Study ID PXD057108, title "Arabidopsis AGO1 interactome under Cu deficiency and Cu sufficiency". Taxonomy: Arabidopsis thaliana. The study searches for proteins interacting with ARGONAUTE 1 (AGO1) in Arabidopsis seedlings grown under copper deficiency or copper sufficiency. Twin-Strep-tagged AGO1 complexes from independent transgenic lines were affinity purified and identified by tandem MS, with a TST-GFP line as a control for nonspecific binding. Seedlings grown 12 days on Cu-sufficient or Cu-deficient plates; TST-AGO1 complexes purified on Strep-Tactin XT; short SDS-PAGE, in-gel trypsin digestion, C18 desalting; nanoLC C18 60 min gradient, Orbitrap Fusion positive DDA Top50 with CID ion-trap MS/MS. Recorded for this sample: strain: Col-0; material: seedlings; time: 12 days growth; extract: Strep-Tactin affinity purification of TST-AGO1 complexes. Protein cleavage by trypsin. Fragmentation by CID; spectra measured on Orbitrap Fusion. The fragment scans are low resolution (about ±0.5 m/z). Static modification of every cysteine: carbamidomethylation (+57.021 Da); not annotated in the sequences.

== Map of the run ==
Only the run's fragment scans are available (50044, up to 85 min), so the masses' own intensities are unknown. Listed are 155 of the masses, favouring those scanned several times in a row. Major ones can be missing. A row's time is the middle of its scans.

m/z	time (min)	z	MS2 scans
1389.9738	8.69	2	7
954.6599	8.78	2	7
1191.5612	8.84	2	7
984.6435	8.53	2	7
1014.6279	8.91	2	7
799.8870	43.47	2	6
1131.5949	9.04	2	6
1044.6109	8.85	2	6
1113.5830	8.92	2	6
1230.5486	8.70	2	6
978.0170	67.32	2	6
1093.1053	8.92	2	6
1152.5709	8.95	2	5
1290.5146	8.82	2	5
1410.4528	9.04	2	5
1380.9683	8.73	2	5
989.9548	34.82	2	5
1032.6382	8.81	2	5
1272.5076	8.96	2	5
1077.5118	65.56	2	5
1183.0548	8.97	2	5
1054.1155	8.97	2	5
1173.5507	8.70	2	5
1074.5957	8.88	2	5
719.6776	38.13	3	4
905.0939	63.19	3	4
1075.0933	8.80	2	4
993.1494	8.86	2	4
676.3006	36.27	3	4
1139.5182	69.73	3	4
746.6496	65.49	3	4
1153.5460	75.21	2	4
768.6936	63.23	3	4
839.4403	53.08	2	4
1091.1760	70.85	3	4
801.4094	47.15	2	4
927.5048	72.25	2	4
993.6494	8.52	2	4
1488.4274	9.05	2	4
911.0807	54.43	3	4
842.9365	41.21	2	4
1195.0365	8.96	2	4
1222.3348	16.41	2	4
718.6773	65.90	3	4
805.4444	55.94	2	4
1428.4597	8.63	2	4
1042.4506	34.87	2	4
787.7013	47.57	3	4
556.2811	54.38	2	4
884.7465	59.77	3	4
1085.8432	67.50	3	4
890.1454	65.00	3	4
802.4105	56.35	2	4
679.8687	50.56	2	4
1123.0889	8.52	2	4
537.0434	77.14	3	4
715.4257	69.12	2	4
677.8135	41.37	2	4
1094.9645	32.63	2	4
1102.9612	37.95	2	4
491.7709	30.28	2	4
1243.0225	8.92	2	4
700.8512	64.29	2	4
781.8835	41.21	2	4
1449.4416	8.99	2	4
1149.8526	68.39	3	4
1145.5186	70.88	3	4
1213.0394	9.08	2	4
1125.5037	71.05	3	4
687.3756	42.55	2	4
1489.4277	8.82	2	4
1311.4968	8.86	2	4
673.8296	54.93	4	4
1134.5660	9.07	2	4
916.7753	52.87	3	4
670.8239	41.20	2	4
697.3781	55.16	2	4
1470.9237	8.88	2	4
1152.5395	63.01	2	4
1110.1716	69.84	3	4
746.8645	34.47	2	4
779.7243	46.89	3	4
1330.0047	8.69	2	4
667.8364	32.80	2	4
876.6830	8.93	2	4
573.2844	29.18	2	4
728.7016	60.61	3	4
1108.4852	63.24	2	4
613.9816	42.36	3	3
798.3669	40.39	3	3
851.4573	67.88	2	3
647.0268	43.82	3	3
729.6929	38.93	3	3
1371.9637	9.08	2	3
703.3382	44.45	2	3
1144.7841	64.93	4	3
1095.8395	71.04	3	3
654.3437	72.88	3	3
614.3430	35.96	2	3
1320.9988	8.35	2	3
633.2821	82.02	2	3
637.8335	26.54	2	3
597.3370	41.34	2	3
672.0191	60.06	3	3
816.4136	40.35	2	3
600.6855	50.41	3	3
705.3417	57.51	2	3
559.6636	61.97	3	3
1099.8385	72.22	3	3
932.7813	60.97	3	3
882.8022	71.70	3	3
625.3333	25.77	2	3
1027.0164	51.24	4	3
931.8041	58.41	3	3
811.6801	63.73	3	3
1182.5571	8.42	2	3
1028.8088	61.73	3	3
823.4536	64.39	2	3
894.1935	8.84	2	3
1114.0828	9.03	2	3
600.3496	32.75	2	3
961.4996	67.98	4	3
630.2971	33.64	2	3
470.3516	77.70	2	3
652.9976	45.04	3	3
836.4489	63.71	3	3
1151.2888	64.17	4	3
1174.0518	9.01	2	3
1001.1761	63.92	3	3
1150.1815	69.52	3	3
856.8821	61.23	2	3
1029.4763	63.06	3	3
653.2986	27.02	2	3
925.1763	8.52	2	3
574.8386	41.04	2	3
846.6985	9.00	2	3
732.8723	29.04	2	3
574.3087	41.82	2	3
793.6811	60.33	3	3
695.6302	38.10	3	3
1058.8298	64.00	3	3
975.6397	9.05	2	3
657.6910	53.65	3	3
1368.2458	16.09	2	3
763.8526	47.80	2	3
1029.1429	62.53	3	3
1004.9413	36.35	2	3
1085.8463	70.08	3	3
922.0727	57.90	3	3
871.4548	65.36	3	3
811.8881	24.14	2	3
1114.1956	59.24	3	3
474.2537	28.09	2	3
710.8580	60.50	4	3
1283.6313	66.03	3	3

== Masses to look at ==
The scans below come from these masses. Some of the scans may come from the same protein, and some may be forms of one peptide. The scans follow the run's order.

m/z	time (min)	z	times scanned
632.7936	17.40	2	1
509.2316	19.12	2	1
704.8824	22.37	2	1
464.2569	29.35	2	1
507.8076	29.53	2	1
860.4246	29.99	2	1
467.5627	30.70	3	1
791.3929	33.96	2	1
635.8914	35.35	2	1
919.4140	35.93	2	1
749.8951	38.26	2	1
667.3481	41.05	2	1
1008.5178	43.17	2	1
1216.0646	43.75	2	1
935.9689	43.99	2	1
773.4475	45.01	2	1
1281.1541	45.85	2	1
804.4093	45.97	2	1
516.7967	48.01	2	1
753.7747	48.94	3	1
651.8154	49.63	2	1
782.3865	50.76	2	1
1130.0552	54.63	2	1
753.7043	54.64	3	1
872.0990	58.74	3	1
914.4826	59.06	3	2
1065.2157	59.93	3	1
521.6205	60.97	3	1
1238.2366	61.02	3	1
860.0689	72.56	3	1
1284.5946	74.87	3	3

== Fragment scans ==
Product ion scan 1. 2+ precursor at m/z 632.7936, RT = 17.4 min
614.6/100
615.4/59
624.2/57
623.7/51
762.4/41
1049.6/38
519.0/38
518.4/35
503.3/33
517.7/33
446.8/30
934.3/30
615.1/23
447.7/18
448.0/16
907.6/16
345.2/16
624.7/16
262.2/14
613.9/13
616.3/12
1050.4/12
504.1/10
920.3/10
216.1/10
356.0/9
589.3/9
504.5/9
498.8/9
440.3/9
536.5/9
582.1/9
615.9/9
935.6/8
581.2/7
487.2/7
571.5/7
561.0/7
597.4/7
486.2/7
Peak identities: b_2 216.1, y_3 345.2, b_5-NH3 486.2, b_5 503.3, y_5 561.0, y_11++ 589.3, parent-H2O++ 624.2, y_7 762.4, b_9 920.3, y_9 934.3, y_10 1049.6
Best candidate: SKDGDSNTDVAR (confidence 99%)
Protein: RNA-binding motif protein 25 (RBM25, Q8VY15)

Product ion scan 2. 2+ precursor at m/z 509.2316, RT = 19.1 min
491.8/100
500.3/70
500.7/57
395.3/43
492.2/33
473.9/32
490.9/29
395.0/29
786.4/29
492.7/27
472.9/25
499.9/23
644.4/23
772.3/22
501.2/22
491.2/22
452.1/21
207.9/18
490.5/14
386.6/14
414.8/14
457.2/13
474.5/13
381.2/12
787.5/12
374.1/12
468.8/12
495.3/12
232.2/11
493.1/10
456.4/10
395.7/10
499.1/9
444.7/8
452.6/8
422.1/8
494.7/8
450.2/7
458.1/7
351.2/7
Peak identities: y_2 232.2, b_3 374.1, y_10++ 452.6, parent-H2O++ 500.7, y_8 644.4, y_9 772.3, b_9 786.4, b_9 13C 787.5
Best candidate: NMQGSGGPGGR (confidence 99%)
Protein: Zinc finger CCCH domain-containing protein 52 (At5g06770, Q9FG30)

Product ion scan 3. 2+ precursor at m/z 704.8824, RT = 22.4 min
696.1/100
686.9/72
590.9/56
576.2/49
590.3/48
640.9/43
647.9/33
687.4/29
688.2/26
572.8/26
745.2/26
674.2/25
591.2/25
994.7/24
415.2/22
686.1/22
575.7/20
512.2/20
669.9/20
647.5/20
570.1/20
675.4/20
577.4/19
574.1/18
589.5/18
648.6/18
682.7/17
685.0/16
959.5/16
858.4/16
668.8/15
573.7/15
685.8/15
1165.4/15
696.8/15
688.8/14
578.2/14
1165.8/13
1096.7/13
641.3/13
Peak identities: y_4 415.2, y_5-H2O 512.2, y_12++ 640.9, b_6-NH3 647.5, parent-H2O++ 696.1, y_7 745.2, y_8 858.4, y_9 959.5, b_9 994.7, y_10 1096.7, b_11 1165.4
Best candidate: KLAHTLSQDGNPK (confidence 99%)
Protein: Peroxisome biogenesis protein 5 (PEX5, Q9FMA3)

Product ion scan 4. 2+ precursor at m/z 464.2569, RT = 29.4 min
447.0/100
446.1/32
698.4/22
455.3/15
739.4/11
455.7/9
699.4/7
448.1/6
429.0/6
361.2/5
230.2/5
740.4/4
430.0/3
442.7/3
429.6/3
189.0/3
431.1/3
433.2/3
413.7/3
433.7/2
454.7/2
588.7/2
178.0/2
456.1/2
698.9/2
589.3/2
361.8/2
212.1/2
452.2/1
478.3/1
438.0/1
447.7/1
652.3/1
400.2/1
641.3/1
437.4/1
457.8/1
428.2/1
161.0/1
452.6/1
Peak identities: b_2 230.2, y_7++ 413.7, b_4-NH3 433.2, parent-H2O++ 455.3, y_6 698.4
Best candidate: TKGYGFVR (confidence 98%)
Protein: Polyadenylate-binding protein RBP45B (RBP45B, Q9SAB3)

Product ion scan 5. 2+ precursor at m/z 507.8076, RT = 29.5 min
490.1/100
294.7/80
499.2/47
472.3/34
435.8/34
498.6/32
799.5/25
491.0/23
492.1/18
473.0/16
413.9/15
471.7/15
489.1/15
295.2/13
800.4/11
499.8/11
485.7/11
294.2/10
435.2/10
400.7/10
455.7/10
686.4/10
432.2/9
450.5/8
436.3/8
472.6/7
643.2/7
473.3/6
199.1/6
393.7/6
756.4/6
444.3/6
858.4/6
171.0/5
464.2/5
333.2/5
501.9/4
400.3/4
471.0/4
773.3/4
Peak identities: a_2 171.0, b_2 199.1, b_3-H2O 294.2, y_5++ 294.7, y_3 333.2, y_4 432.2, parent-H2O++ 499.2, y_6-NH3 686.4, y_7-NH3 799.5, y_7-NH3 13C 800.4
Best candidate: VVIDRVTGR (confidence 98%)
Protein: Polyadenylate-binding protein RBP45B (RBP45B, Q9SAB3)

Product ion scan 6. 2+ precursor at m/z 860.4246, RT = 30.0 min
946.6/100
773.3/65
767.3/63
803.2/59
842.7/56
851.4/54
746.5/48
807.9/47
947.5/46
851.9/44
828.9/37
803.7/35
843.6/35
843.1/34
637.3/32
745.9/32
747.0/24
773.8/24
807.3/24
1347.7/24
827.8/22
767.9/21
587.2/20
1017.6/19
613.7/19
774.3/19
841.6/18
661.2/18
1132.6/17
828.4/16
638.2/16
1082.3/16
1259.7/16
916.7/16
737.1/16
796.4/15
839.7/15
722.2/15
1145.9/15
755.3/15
Peak identities: y_5 637.3, y_5 13C 638.2, b_8-H2O 755.3, y_14++ 767.3, b_8 773.3, parent-H2O++ 851.4, parent-NH3++ 851.9, y_8 946.6, y_8 13C 947.5, y_9 1017.6, b_11 1082.3, y_11 1259.7
Best candidate: ADSVSKNAPPDFQNTK with an M+1 precursor (confidence 80%)
Protein: Oxygen-evolving enhancer protein 1-2, chloroplastic (PSBO2, Q9S841), if the peptide is right

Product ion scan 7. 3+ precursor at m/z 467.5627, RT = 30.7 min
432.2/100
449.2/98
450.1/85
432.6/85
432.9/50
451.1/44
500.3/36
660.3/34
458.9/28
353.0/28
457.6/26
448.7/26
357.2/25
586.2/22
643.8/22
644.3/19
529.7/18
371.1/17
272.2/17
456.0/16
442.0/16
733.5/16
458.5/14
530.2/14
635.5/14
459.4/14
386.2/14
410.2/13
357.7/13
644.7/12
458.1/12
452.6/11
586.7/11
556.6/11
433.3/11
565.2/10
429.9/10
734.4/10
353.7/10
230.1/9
Peak identities: b_3 230.1, y_2 272.2, b_7++ 371.1, y_3 386.2, y_4 500.3, y_8++ 529.7, b_10++ 565.2, y_9++ 586.2, y_10++ 643.8, y_5 660.3
Best candidate: GGDLRELCNNPR (confidence 99%)
Protein: Long chain acyl-CoA synthetase 6, peroxisomal (LACS6, Q8LPS1)

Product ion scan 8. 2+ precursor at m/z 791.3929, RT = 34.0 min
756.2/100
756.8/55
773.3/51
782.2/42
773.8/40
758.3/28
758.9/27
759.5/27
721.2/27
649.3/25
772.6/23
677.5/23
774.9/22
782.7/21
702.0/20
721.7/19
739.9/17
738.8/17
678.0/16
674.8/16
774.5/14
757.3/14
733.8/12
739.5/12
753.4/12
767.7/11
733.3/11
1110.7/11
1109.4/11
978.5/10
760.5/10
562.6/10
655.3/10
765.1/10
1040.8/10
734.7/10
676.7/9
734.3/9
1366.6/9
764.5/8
Peak identities: y_7 649.3, b_13++ or y_13-H2O++ 674.8, b_6 733.3, parent-H2O++ 782.2, y_10 978.5, y_11 1109.4, y_13 1366.6
Best candidate: SKQEMESISTGLGSK (confidence 99%)
Protein: Zinc finger CCCH domain-containing protein 52 (At5g06770, Q9FG30)

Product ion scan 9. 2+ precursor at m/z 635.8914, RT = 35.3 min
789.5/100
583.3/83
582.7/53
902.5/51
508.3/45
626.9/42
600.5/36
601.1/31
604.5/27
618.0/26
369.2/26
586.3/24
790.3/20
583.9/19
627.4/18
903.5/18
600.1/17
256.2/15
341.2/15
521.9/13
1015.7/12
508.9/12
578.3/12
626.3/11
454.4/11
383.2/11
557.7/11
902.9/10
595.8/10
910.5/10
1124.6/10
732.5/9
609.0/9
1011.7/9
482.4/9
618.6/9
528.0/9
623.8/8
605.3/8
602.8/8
Peak identities: b_3 256.2, a_4 341.2, b_4 369.2, a_5 454.4, b_5 482.4, y_10++ 508.3, y_6-H2O or y_12++ 586.3, y_6 604.5, y_6 13C 605.3, parent-H2O++ 626.9, y_7 732.5, y_8 789.5, y_8 13C 790.3, y_9 902.5, b_10 910.5, b_11 1011.7, y_10 1015.7, b_12 1124.6
Best candidate: VGVIIGKGGETIK (confidence 99%)
Protein: K Homology domain-containing protein (C24_LOCUS8841, A0A5S9X187)

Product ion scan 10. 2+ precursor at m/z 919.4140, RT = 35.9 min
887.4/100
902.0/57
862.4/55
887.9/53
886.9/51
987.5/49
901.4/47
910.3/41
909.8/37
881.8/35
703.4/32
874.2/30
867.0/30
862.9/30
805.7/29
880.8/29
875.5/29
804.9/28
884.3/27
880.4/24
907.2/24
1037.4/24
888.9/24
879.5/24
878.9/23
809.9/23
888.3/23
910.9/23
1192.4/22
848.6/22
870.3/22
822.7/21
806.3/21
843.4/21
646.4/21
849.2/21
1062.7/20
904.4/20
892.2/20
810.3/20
Peak identities: y_12++ 703.4, y_7 907.2, parent-H2O++ 910.3
Best candidate: AMTEMNGVPCSTRPMR (confidence 60%)
Protein: Polyadenylate-binding protein RBP45B (RBP45B, Q9SAB3), if the peptide is right

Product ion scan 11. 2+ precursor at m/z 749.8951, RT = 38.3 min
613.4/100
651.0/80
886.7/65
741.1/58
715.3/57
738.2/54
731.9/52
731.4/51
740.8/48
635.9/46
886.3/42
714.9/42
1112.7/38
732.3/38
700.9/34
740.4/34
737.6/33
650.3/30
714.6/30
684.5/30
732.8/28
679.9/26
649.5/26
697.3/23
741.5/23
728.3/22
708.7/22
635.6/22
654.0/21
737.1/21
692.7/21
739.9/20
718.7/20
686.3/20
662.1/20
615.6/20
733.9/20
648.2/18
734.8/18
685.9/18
Peak identities: y_5 613.4, b_6 684.5, y_6 728.3, parent-H2O++ 741.1, b_8 886.7, y_10 1112.7
Best candidate: VRMPISSDLNNPR (confidence 90%)
Protein: Trifunctional UDP-glucose 4,6-dehydratase/UDP-4-keto-6-deoxy-D-glucose 3,5-epimerase/UDP-4-keto-L-rhamnose-reductase RHM1 (RHM1, Q9SYM5) (or a close relative)

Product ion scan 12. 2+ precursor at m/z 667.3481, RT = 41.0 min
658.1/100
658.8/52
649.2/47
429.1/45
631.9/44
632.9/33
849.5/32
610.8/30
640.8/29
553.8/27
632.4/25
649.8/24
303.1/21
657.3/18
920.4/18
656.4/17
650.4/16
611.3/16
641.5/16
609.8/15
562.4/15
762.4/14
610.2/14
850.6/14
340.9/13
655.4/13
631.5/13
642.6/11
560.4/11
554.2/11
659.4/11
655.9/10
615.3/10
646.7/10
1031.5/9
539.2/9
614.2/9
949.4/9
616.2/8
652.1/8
Peak identities: y_2 303.1, y_10++ 553.8, b_5-H2O 554.2, y_5 562.4, y_11++ 610.8, y_6 649.2, parent-H2O++ 658.1, y_7 762.4, y_8 849.5, y_8 13C 850.6, y_9 920.4, b_10 1031.5
Best candidate: LNWASLSSGDKR (confidence 99%)
Protein: Polyadenylate-binding protein RBP45B (RBP45B, Q9SAB3)

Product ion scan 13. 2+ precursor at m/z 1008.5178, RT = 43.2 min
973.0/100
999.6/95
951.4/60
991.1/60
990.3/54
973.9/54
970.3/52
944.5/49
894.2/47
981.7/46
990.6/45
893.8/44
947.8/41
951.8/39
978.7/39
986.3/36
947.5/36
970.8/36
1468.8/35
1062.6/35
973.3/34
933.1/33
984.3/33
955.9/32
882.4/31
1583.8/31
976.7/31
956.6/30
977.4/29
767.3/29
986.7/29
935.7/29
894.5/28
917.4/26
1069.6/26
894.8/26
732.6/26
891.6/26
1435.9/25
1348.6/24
Peak identities: y_7 732.6, y_15++ 767.3, y_17++ 891.6, b_18++ 935.7, y_9 947.8, parent-H2O++ 999.6, y_10 1062.6, b_10 1069.6, b_14 1468.8, b_15 1583.8
Best candidate: SFFTVSGEVDSKAIDKSAK (confidence 90%)
Protein: Mitochondrial outer membrane protein porin 3 (VDAC3, Q9SMX3)

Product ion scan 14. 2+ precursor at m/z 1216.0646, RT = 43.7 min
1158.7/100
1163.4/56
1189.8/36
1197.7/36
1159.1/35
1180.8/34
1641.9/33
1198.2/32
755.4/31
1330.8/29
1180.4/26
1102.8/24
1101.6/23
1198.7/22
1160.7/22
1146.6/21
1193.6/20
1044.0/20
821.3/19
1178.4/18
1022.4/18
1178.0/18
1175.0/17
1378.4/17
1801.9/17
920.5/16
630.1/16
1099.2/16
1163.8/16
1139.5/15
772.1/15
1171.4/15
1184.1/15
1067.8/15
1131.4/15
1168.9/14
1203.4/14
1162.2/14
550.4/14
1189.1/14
Peak identities: y_5 550.4, b_11 or y_10 1101.6, y_11 1158.7, y_12-H2O 1197.7, y_13 1330.8, y_16 1641.9, y_17 1801.9
Best candidate: GTGTANQCPTIDGGSETFSFKAGK (confidence 90%)
Protein: Oxygen-evolving enhancer protein 1-2, chloroplastic (PSBO2, Q9S841)

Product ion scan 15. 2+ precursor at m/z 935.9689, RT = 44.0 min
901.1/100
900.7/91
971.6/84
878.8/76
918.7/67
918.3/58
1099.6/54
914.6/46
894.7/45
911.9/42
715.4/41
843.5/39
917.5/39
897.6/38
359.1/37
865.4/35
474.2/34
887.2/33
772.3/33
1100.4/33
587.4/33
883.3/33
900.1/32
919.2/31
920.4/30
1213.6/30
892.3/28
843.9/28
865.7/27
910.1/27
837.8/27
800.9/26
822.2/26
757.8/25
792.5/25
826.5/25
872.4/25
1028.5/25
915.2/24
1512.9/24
Peak identities: y_3 359.1, y_4 474.2, y_5 587.4, y_6 715.4, b_7 772.3, y_13++ 792.5, y_7-NH3 826.5, y_7 843.5, a_8 872.4, y_15++ 892.3, y_8 971.6, b_9 1028.5, y_9 1099.6, y_9 13C 1100.4, b_13 1512.9
Best candidate: SAEEQNLQQQQLDALR (confidence 99%)
Protein: RNA-binding motif protein 25 (RBM25, Q8VY15)

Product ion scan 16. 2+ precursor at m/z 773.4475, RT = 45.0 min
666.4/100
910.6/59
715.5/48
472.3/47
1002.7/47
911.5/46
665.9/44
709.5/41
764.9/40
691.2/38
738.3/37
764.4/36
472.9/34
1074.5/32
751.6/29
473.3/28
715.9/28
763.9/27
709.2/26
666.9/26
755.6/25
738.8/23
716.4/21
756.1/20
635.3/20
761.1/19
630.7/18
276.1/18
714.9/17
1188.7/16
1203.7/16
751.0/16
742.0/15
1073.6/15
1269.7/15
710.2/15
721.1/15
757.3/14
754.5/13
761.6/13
Peak identities: y_12++ 630.7, y_13++ 666.4, parent-H2O++ 764.4, y_9 1002.7, y_11 1188.7
Best candidate: NTAASVGEITLKITK (confidence 90%)
Protein: Oxygen-evolving enhancer protein 1-2, chloroplastic (PSBO2, Q9S841)

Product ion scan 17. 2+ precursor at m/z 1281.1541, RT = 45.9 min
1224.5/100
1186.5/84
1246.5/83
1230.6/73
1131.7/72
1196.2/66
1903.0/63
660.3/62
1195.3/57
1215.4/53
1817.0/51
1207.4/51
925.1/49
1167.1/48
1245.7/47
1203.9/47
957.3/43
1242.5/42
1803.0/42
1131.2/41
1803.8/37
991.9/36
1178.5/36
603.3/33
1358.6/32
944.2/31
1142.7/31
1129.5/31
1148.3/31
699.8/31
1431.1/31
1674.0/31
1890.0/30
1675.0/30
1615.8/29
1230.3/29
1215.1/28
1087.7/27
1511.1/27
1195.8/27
Peak identities: y_5 603.3, y_6 660.3, b_10 1131.7, y_22++ 1195.3, y_12 1203.9, b_11 1230.6, b_12 1358.6, y_14 1431.1, y_16 1674.0, y_16 13C 1675.0, b_17 1803.0, b_17 13C 1803.8
Best candidate: GDEEELSKENVKNTAASVGEITLK (confidence 90%)
Protein: Oxygen-evolving enhancer protein 1-2, chloroplastic (PSBO2, Q9S841)

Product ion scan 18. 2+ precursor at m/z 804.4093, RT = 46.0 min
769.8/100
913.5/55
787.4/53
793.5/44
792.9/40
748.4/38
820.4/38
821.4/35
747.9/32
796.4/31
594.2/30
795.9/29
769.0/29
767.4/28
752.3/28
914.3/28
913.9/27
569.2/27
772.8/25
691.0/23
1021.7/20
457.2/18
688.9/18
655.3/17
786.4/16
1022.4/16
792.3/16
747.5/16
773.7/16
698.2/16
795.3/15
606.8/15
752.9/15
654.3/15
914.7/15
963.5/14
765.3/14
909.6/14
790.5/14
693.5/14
Peak identities: y_3 457.2, y_4 594.2, y_12++ 747.9, b_7 787.4, parent-H2O++ 795.3, y_6 821.4, y_8 1021.7
Best candidate: ITEQDLSQVHYFK (confidence 99%)
Protein: Cytochrome P450 71B7 (CYP71B7, Q96514)

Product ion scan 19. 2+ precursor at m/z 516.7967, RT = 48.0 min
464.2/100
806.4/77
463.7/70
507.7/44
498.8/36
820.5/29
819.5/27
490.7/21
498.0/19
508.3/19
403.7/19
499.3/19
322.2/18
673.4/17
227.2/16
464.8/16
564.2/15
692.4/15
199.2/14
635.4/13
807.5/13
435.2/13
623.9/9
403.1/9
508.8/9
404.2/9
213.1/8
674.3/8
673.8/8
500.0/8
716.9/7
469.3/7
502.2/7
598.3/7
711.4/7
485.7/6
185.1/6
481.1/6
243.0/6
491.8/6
Peak identities: a_2 199.2, b_2 227.2, y_2 322.2, y_6++ 403.7, y_3 435.2, b_4 469.3, parent-H2O++ 507.7, y_4 564.2, b_5 598.3, y_5 692.4, b_6 711.4, y_6 806.4, y_6 13C 807.5
Best candidate: LLNQEIFR (confidence 99%)
Protein: KH domain-containing protein At3g08620 (At3g08620, Q8GYR4)

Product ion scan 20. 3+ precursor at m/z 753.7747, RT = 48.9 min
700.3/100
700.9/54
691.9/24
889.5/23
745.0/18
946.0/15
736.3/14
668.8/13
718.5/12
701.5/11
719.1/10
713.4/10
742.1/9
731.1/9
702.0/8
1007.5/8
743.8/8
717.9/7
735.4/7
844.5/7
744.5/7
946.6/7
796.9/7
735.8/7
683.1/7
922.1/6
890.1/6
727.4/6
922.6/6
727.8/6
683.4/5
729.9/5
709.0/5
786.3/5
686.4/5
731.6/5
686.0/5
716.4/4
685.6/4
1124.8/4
Peak identities: y_19+++ 668.8, y_7-H2O 713.4, y_13-H2O++ or y_7 731.1, y_15++ 796.9, y_8 844.5, y_17++ 889.5, y_18++ 946.0, y_9 1007.5, b_12 1124.8
Best candidate: VGVIIGKGGETIKYLQLQSGAK (confidence 90%)
Protein: K Homology domain-containing protein (C24_LOCUS8841, A0A5S9X187)

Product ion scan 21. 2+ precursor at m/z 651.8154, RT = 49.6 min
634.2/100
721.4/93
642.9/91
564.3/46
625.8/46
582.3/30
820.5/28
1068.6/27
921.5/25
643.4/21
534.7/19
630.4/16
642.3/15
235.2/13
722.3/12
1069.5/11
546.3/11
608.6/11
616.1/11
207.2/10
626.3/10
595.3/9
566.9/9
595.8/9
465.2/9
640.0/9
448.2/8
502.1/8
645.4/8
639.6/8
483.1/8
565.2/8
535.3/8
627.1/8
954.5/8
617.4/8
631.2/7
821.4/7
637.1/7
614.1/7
Peak identities: a_2 207.2, b_2 235.2, y_4 448.2, b_4-H2O 465.2, b_4 483.1, y_10++ 534.7, b_5-H2O 564.3, b_5-H2O 13C 565.2, b_5 582.3, y_11++ 608.6, y_6-NH3 617.4, y_6 634.2, parent-H2O++ 642.9, y_7 721.4, y_7 13C 722.3, y_8 820.5, y_8 13C 821.4, y_9 921.5, b_9 954.5, y_10 1068.6
Best candidate: SFFTVSGEVDSK (confidence 99%)
Protein: Mitochondrial outer membrane protein porin 3 (VDAC3, Q9SMX3)

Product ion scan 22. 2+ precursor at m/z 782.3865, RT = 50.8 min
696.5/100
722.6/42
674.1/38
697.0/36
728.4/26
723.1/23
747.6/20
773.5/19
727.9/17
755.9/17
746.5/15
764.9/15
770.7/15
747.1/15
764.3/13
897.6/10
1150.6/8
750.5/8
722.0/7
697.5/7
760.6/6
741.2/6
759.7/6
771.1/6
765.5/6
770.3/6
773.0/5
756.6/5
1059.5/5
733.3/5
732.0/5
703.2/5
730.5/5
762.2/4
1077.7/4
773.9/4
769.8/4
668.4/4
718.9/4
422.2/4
Peak identities: y_4 422.2, y_15++ 696.5, parent-H2O++ 773.5, y_9 897.6, y_12 1150.6
Best candidate: GDPGSGPVSIFGASTSK (confidence 90%)
Protein: Zinc finger CCCH domain-containing protein 52 (At5g06770, Q9FG30)

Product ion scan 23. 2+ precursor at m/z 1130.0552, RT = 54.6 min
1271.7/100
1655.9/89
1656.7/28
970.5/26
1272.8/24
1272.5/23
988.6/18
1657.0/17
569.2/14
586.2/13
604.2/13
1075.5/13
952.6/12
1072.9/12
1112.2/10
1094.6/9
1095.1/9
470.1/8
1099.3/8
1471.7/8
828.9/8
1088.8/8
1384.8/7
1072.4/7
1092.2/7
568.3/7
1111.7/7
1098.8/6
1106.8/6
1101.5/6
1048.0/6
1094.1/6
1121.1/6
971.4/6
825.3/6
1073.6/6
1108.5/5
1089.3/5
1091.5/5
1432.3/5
Peak identities: b_6-H2O 586.2, b_6 604.2, y_8 825.3, b_10-H2O or y_9-H2O 970.5, y_9 or b_10 988.6, y_10 1075.5, parent-H2O++ 1121.1, y_12 1271.7, y_13 1384.8, y_14 1471.7, y_16 1655.9
Best candidate: QMSGTVPSSIPVSYGSFQGTTK (confidence 90%)
Protein: K Homology domain-containing protein (C24_LOCUS8841, A0A5S9X187)

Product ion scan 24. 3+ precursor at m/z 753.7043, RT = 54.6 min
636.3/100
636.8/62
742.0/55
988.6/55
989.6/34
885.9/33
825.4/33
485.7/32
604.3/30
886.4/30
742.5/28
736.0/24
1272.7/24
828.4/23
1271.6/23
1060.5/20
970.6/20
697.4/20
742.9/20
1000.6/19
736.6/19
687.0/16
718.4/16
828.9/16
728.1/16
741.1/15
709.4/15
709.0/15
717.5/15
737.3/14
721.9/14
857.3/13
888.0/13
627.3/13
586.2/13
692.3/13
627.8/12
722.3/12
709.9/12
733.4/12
Peak identities: b_6 604.3, b_13-H2O++ or y_12-H2O++ 627.3, y_12++ or b_13++ 636.3, b_14-H2O++ 709.0, y_14++ 736.6, b_15-H2O++ 737.3, y_8 825.4, y_16++ 828.4, b_9-H2O 857.3, y_9 or b_10 988.6, y_20++ 1000.6, y_12 or b_13 1271.6
Best candidate: QMSGTVPSSIPVSYGSFQGTTK (confidence 90%)
Protein: K Homology domain-containing protein (C24_LOCUS8841, A0A5S9X187)

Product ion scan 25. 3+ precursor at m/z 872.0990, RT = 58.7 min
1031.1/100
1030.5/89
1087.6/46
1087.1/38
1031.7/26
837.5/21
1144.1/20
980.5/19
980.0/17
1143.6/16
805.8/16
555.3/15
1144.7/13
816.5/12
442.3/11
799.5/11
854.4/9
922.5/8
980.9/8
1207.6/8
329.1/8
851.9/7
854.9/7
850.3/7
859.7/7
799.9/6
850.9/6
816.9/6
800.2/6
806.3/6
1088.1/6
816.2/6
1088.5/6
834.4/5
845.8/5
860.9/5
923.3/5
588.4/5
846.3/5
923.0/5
Peak identities: b_3 329.1, b_4 442.3, b_5 555.3, y_25-H2O+++ 799.5, y_25+++ 805.8, y_18++ 816.5, y_20++ 922.5, y_21++ 980.0, y_22++ 1030.5, y_23++ 1087.1, y_24++ 1143.6, y_25++ 1207.6
Best candidate: AEQLITDVLQEAEAGNTAGSGGGGGRR (confidence 90%)
Protein: K Homology domain-containing protein (C24_LOCUS8841, A0A5S9X187)

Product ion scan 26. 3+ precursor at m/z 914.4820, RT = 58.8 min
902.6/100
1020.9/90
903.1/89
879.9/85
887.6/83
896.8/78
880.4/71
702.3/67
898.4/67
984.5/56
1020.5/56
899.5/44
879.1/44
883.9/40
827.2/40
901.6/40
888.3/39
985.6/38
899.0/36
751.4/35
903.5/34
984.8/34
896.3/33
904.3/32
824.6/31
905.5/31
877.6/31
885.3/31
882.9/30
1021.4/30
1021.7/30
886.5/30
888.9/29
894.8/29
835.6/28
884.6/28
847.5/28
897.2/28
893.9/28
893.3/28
Peak identities: b_6 or y_14++ 702.3, y_16++ 824.6, y_8 887.6, y_9 984.5
Best candidate: TKDFPIPPVVFPTSGSSPATANVQQR (confidence 60%)
Protein: Protein YIP (C24_LOCUS15524, A0A5S9XKZ3), if the peptide is right

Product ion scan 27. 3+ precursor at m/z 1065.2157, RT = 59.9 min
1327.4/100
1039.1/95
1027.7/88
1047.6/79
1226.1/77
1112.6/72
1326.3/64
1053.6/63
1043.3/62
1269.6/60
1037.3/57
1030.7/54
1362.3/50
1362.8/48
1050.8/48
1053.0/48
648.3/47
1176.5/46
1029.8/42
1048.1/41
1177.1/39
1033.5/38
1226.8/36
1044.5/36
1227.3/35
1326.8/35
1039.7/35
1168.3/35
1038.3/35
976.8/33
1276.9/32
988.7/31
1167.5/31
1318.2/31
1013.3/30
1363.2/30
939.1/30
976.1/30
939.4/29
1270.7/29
Peak identities: y_5 648.3, b_19++ 939.4, y_17++ 976.1, y_18++ 1033.5, b_21++ 1039.1, y_20++ 1112.6, y_21++ 1176.5, y_22++ 1226.1, y_23++ 1269.6, y_24++ 1326.8, y_25++ 1362.3
Best candidate: LGATQANSVQSADAISAYQ(deam)QALDLKPNYVR (confidence 35%); LGATQANSVQSADAISAYQQ(deam)ALDLKPNYVR (confidence 30%); LGATQANSVQSADAISAYQQALDLKPN(deam)YVR (confidence 15%)
Protein: Peroxisome biogenesis protein 5 (PEX5, Q9FMA3), if the peptide is right

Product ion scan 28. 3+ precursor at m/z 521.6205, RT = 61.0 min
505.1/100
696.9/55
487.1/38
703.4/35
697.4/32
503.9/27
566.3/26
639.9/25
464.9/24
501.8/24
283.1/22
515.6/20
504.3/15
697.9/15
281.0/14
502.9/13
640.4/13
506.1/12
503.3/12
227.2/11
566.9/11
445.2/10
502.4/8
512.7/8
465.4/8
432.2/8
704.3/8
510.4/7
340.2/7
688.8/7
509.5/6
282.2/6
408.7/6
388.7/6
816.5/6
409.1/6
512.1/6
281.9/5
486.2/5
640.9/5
Peak identities: y_6++ 340.2, y_7++ 388.7, b_4 432.2, y_8++ 445.2, y_9++ 501.8, parent-H2O+++ 515.6, y_10++ 566.3, y_11++ 639.9, y_12++ 696.9
Best candidate: GLNFELLPFGSGRR (confidence 98%)
Protein: Cytochrome P450 71B7 (CYP71B7, Q96514) (or a close relative)

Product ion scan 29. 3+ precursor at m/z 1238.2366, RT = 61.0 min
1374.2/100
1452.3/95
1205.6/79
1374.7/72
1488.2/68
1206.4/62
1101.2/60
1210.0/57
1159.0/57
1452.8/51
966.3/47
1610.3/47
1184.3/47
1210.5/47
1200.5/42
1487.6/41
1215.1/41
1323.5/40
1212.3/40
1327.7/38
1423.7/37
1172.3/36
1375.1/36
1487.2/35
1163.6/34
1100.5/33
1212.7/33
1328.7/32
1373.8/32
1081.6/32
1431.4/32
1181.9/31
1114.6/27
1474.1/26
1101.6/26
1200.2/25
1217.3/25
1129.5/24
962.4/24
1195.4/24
Peak identities: b_10 966.3, y_10 1100.5, y_21++ 1101.2, y_22++ 1159.0, y_11-H2O 1195.4, y_35+++ 1200.2, y_25++ 1323.5, y_13 1327.7, y_13 13C 1328.7, y_26++ 1374.2, y_27++ 1423.7, y_28++ 1452.3, y_29++ 1488.2, y_32++ 1610.3
Best candidate: DSYQSSAAGVTTDNDPNN(deam)TTVFVGGLDASVTDDHLK (confidence 40%); DSYQSSAAGVTTDNDPN(deam)NTTVFVGGLDASVTDDHLK (confidence 40%)
Protein: Polyadenylate-binding protein RBP45B (RBP45B, Q9SAB3), if the peptide is right

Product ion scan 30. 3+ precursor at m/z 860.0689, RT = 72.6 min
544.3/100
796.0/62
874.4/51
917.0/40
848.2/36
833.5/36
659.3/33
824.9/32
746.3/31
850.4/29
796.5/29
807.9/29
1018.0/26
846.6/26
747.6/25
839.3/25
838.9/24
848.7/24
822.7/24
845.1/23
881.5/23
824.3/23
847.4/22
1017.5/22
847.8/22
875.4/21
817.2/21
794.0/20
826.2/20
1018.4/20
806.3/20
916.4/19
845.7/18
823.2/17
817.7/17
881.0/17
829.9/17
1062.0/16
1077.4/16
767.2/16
Peak identities: y_5 544.3, y_6 659.3, y_7 746.3, b_13++ 796.0, b_7 824.3, y_9 874.4, y_9 13C 875.4, b_15++ 881.0, b_16++ 916.4, b_18++ 1017.5
Best candidate: EYFAEAITNMYKELGASDPSANR with an M+1 precursor (confidence 75%); EYFAEAITN(deam)MYKELGASDPSANR (confidence 10%)
Protein: Long chain acyl-CoA synthetase 6, peroxisomal (LACS6, Q8LPS1)

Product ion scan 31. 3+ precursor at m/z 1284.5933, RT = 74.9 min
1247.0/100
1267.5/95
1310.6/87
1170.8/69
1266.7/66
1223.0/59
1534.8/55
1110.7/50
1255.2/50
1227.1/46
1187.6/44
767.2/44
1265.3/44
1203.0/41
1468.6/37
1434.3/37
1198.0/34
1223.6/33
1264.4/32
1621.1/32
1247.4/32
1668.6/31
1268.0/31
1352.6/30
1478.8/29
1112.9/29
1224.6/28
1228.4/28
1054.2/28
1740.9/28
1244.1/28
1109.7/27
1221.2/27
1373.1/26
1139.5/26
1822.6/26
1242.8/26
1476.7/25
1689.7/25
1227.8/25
Peak identities: b_21++ 1170.8, b_22++ 1228.4, b_16 1689.7
Best candidate: ACAGVGQSSLMAYYETM(ox)FDQLDVTVAQMLVTDSSF (confidence 25%); NVPEDQWNTYASLLCDKCEERLVIDAGDSHSTK with an M+1 precursor (confidence 15%); ACAGVGQSSLM(ox)AYYETMFDQLDVTVAQMLVTDSSF (confidence 15%)
Protein: Delta-1-pyrroline-5-carboxylate synthase B (P5CSB, P54888), if the peptide is right

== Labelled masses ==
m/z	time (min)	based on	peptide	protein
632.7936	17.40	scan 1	SKDGDSNTDVAR	RBM25
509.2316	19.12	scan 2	NMQGSGGPGGR	At5g06770
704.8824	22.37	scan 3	KLAHTLSQDGNPK	PEX5
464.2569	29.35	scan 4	TKGYGFVR	RBP45B
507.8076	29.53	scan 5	VVIDRVTGR	RBP45B
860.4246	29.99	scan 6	ADSVSKNAPPDFQNTK with an M+1 precursor (uncertain)	PSBO2, if the peptide is right
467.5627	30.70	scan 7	GGDLRELCNNPR	LACS6
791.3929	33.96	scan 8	SKQEMESISTGLGSK	At5g06770
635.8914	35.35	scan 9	VGVIIGKGGETIK	K Homology domain-containing protein (A0A5S9X187)
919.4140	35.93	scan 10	AMTEMNGVPCSTRPMR (uncertain)	RBP45B, if the peptide is right
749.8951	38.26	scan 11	VRMPISSDLNNPR	RHM1 (or a close relative)
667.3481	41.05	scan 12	LNWASLSSGDKR	RBP45B
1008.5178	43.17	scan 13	SFFTVSGEVDSKAIDKSAK	VDAC3
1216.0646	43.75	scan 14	GTGTANQCPTIDGGSETFSFKAGK	PSBO2
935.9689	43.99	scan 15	SAEEQNLQQQQLDALR	RBM25
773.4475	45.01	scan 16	NTAASVGEITLKITK	PSBO2
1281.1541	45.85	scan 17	GDEEELSKENVKNTAASVGEITLK	PSBO2
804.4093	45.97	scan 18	ITEQDLSQVHYFK	CYP71B7
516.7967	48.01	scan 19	LLNQEIFR	At3g08620
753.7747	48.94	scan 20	VGVIIGKGGETIKYLQLQSGAK	K Homology domain-containing protein (A0A5S9X187)
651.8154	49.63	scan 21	SFFTVSGEVDSK	VDAC3
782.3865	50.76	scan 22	GDPGSGPVSIFGASTSK	At5g06770
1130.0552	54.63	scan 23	QMSGTVPSSIPVSYGSFQGTTK	K Homology domain-containing protein (A0A5S9X187)
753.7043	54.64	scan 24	QMSGTVPSSIPVSYGSFQGTTK	K Homology domain-containing protein (A0A5S9X187)
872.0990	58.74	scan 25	AEQLITDVLQEAEAGNTAGSGGGGGRR	K Homology domain-containing protein (A0A5S9X187)
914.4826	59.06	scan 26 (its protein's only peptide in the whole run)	TKDFPIPPVVFPTSGSSPATANVQQR (uncertain)	Protein YIP (A0A5S9XKZ3), if the peptide is right (rests on one peptide)
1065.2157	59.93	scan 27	LGATQANSVQSADAISAYQ(deam)QALDLKPNYVR (only a guess)	PEX5, if the peptide is right
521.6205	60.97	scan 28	GLNFELLPFGSGRR	CYP71B7 (or a close relative)
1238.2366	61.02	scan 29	DSYQSSAAGVTTDNDPNN(deam)TTVFVGGLDASVTDDHLK (only a guess)	RBP45B, if the peptide is right
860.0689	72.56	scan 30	EYFAEAITNMYKELGASDPSANR with an M+1 precursor (uncertain)	LACS6
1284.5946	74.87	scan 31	ACAGVGQSSLMAYYETM(ox)FDQLDVTVAQMLVTDSSF (only a guess)	P5CSB, if the peptide is right

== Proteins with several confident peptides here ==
- Scans 1 and 15: 2 peptides of RNA-binding motif protein 25 (RBM25, Q8VY15). These scans cover residues 395-406 and 566-581 of its 899 residues.
- Scans 2, 8 and 22: 3 peptides of Zinc finger CCCH domain-containing protein 52 (At5g06770, Q9FG30). These scans cover residues 24-38, 86-96 and 101-117 of its 240 residues.
- Scans 4, 5 and 12: 3 peptides of Polyadenylate-binding protein RBP45B (RBP45B, Q9SAB3). These scans cover residues 138-149 and 187-203 of its 405 residues. Scans 10 and 29 may belong here too.
- Scans 7 and 30: 2 peptides of Long chain acyl-CoA synthetase 6, peroxisomal (LACS6, Q8LPS1). These scans cover residues 612-623 and 677-699 of its 701 residues.
- Scans 9, 20, 23, 24 and 25: 4 peptides of K Homology domain-containing protein (C24_LOCUS8841, A0A5S9X187). These scans cover residues 115-136, 145-166 and 196-222 of its 637 residues.
- Scans 13 and 21: 2 peptides of Mitochondrial outer membrane protein porin 3 (VDAC3, Q9SMX3). These scans cover residues 247-265 of its 274 residues.
- Scans 14, 16 and 17: 3 peptides of Oxygen-evolving enhancer protein 1-2, chloroplastic (PSBO2, Q9S841). These scans cover residues 106-129 and 264-290 of its 331 residues. Scan 6 may belong here too.
- Scans 18 and 28: 2 peptides of Cytochrome P450 71B7 (CYP71B7, Q96514). These scans cover residues 347-359 and 431-444 of its 504 residues. 1 of the peptides could also come from a close relative.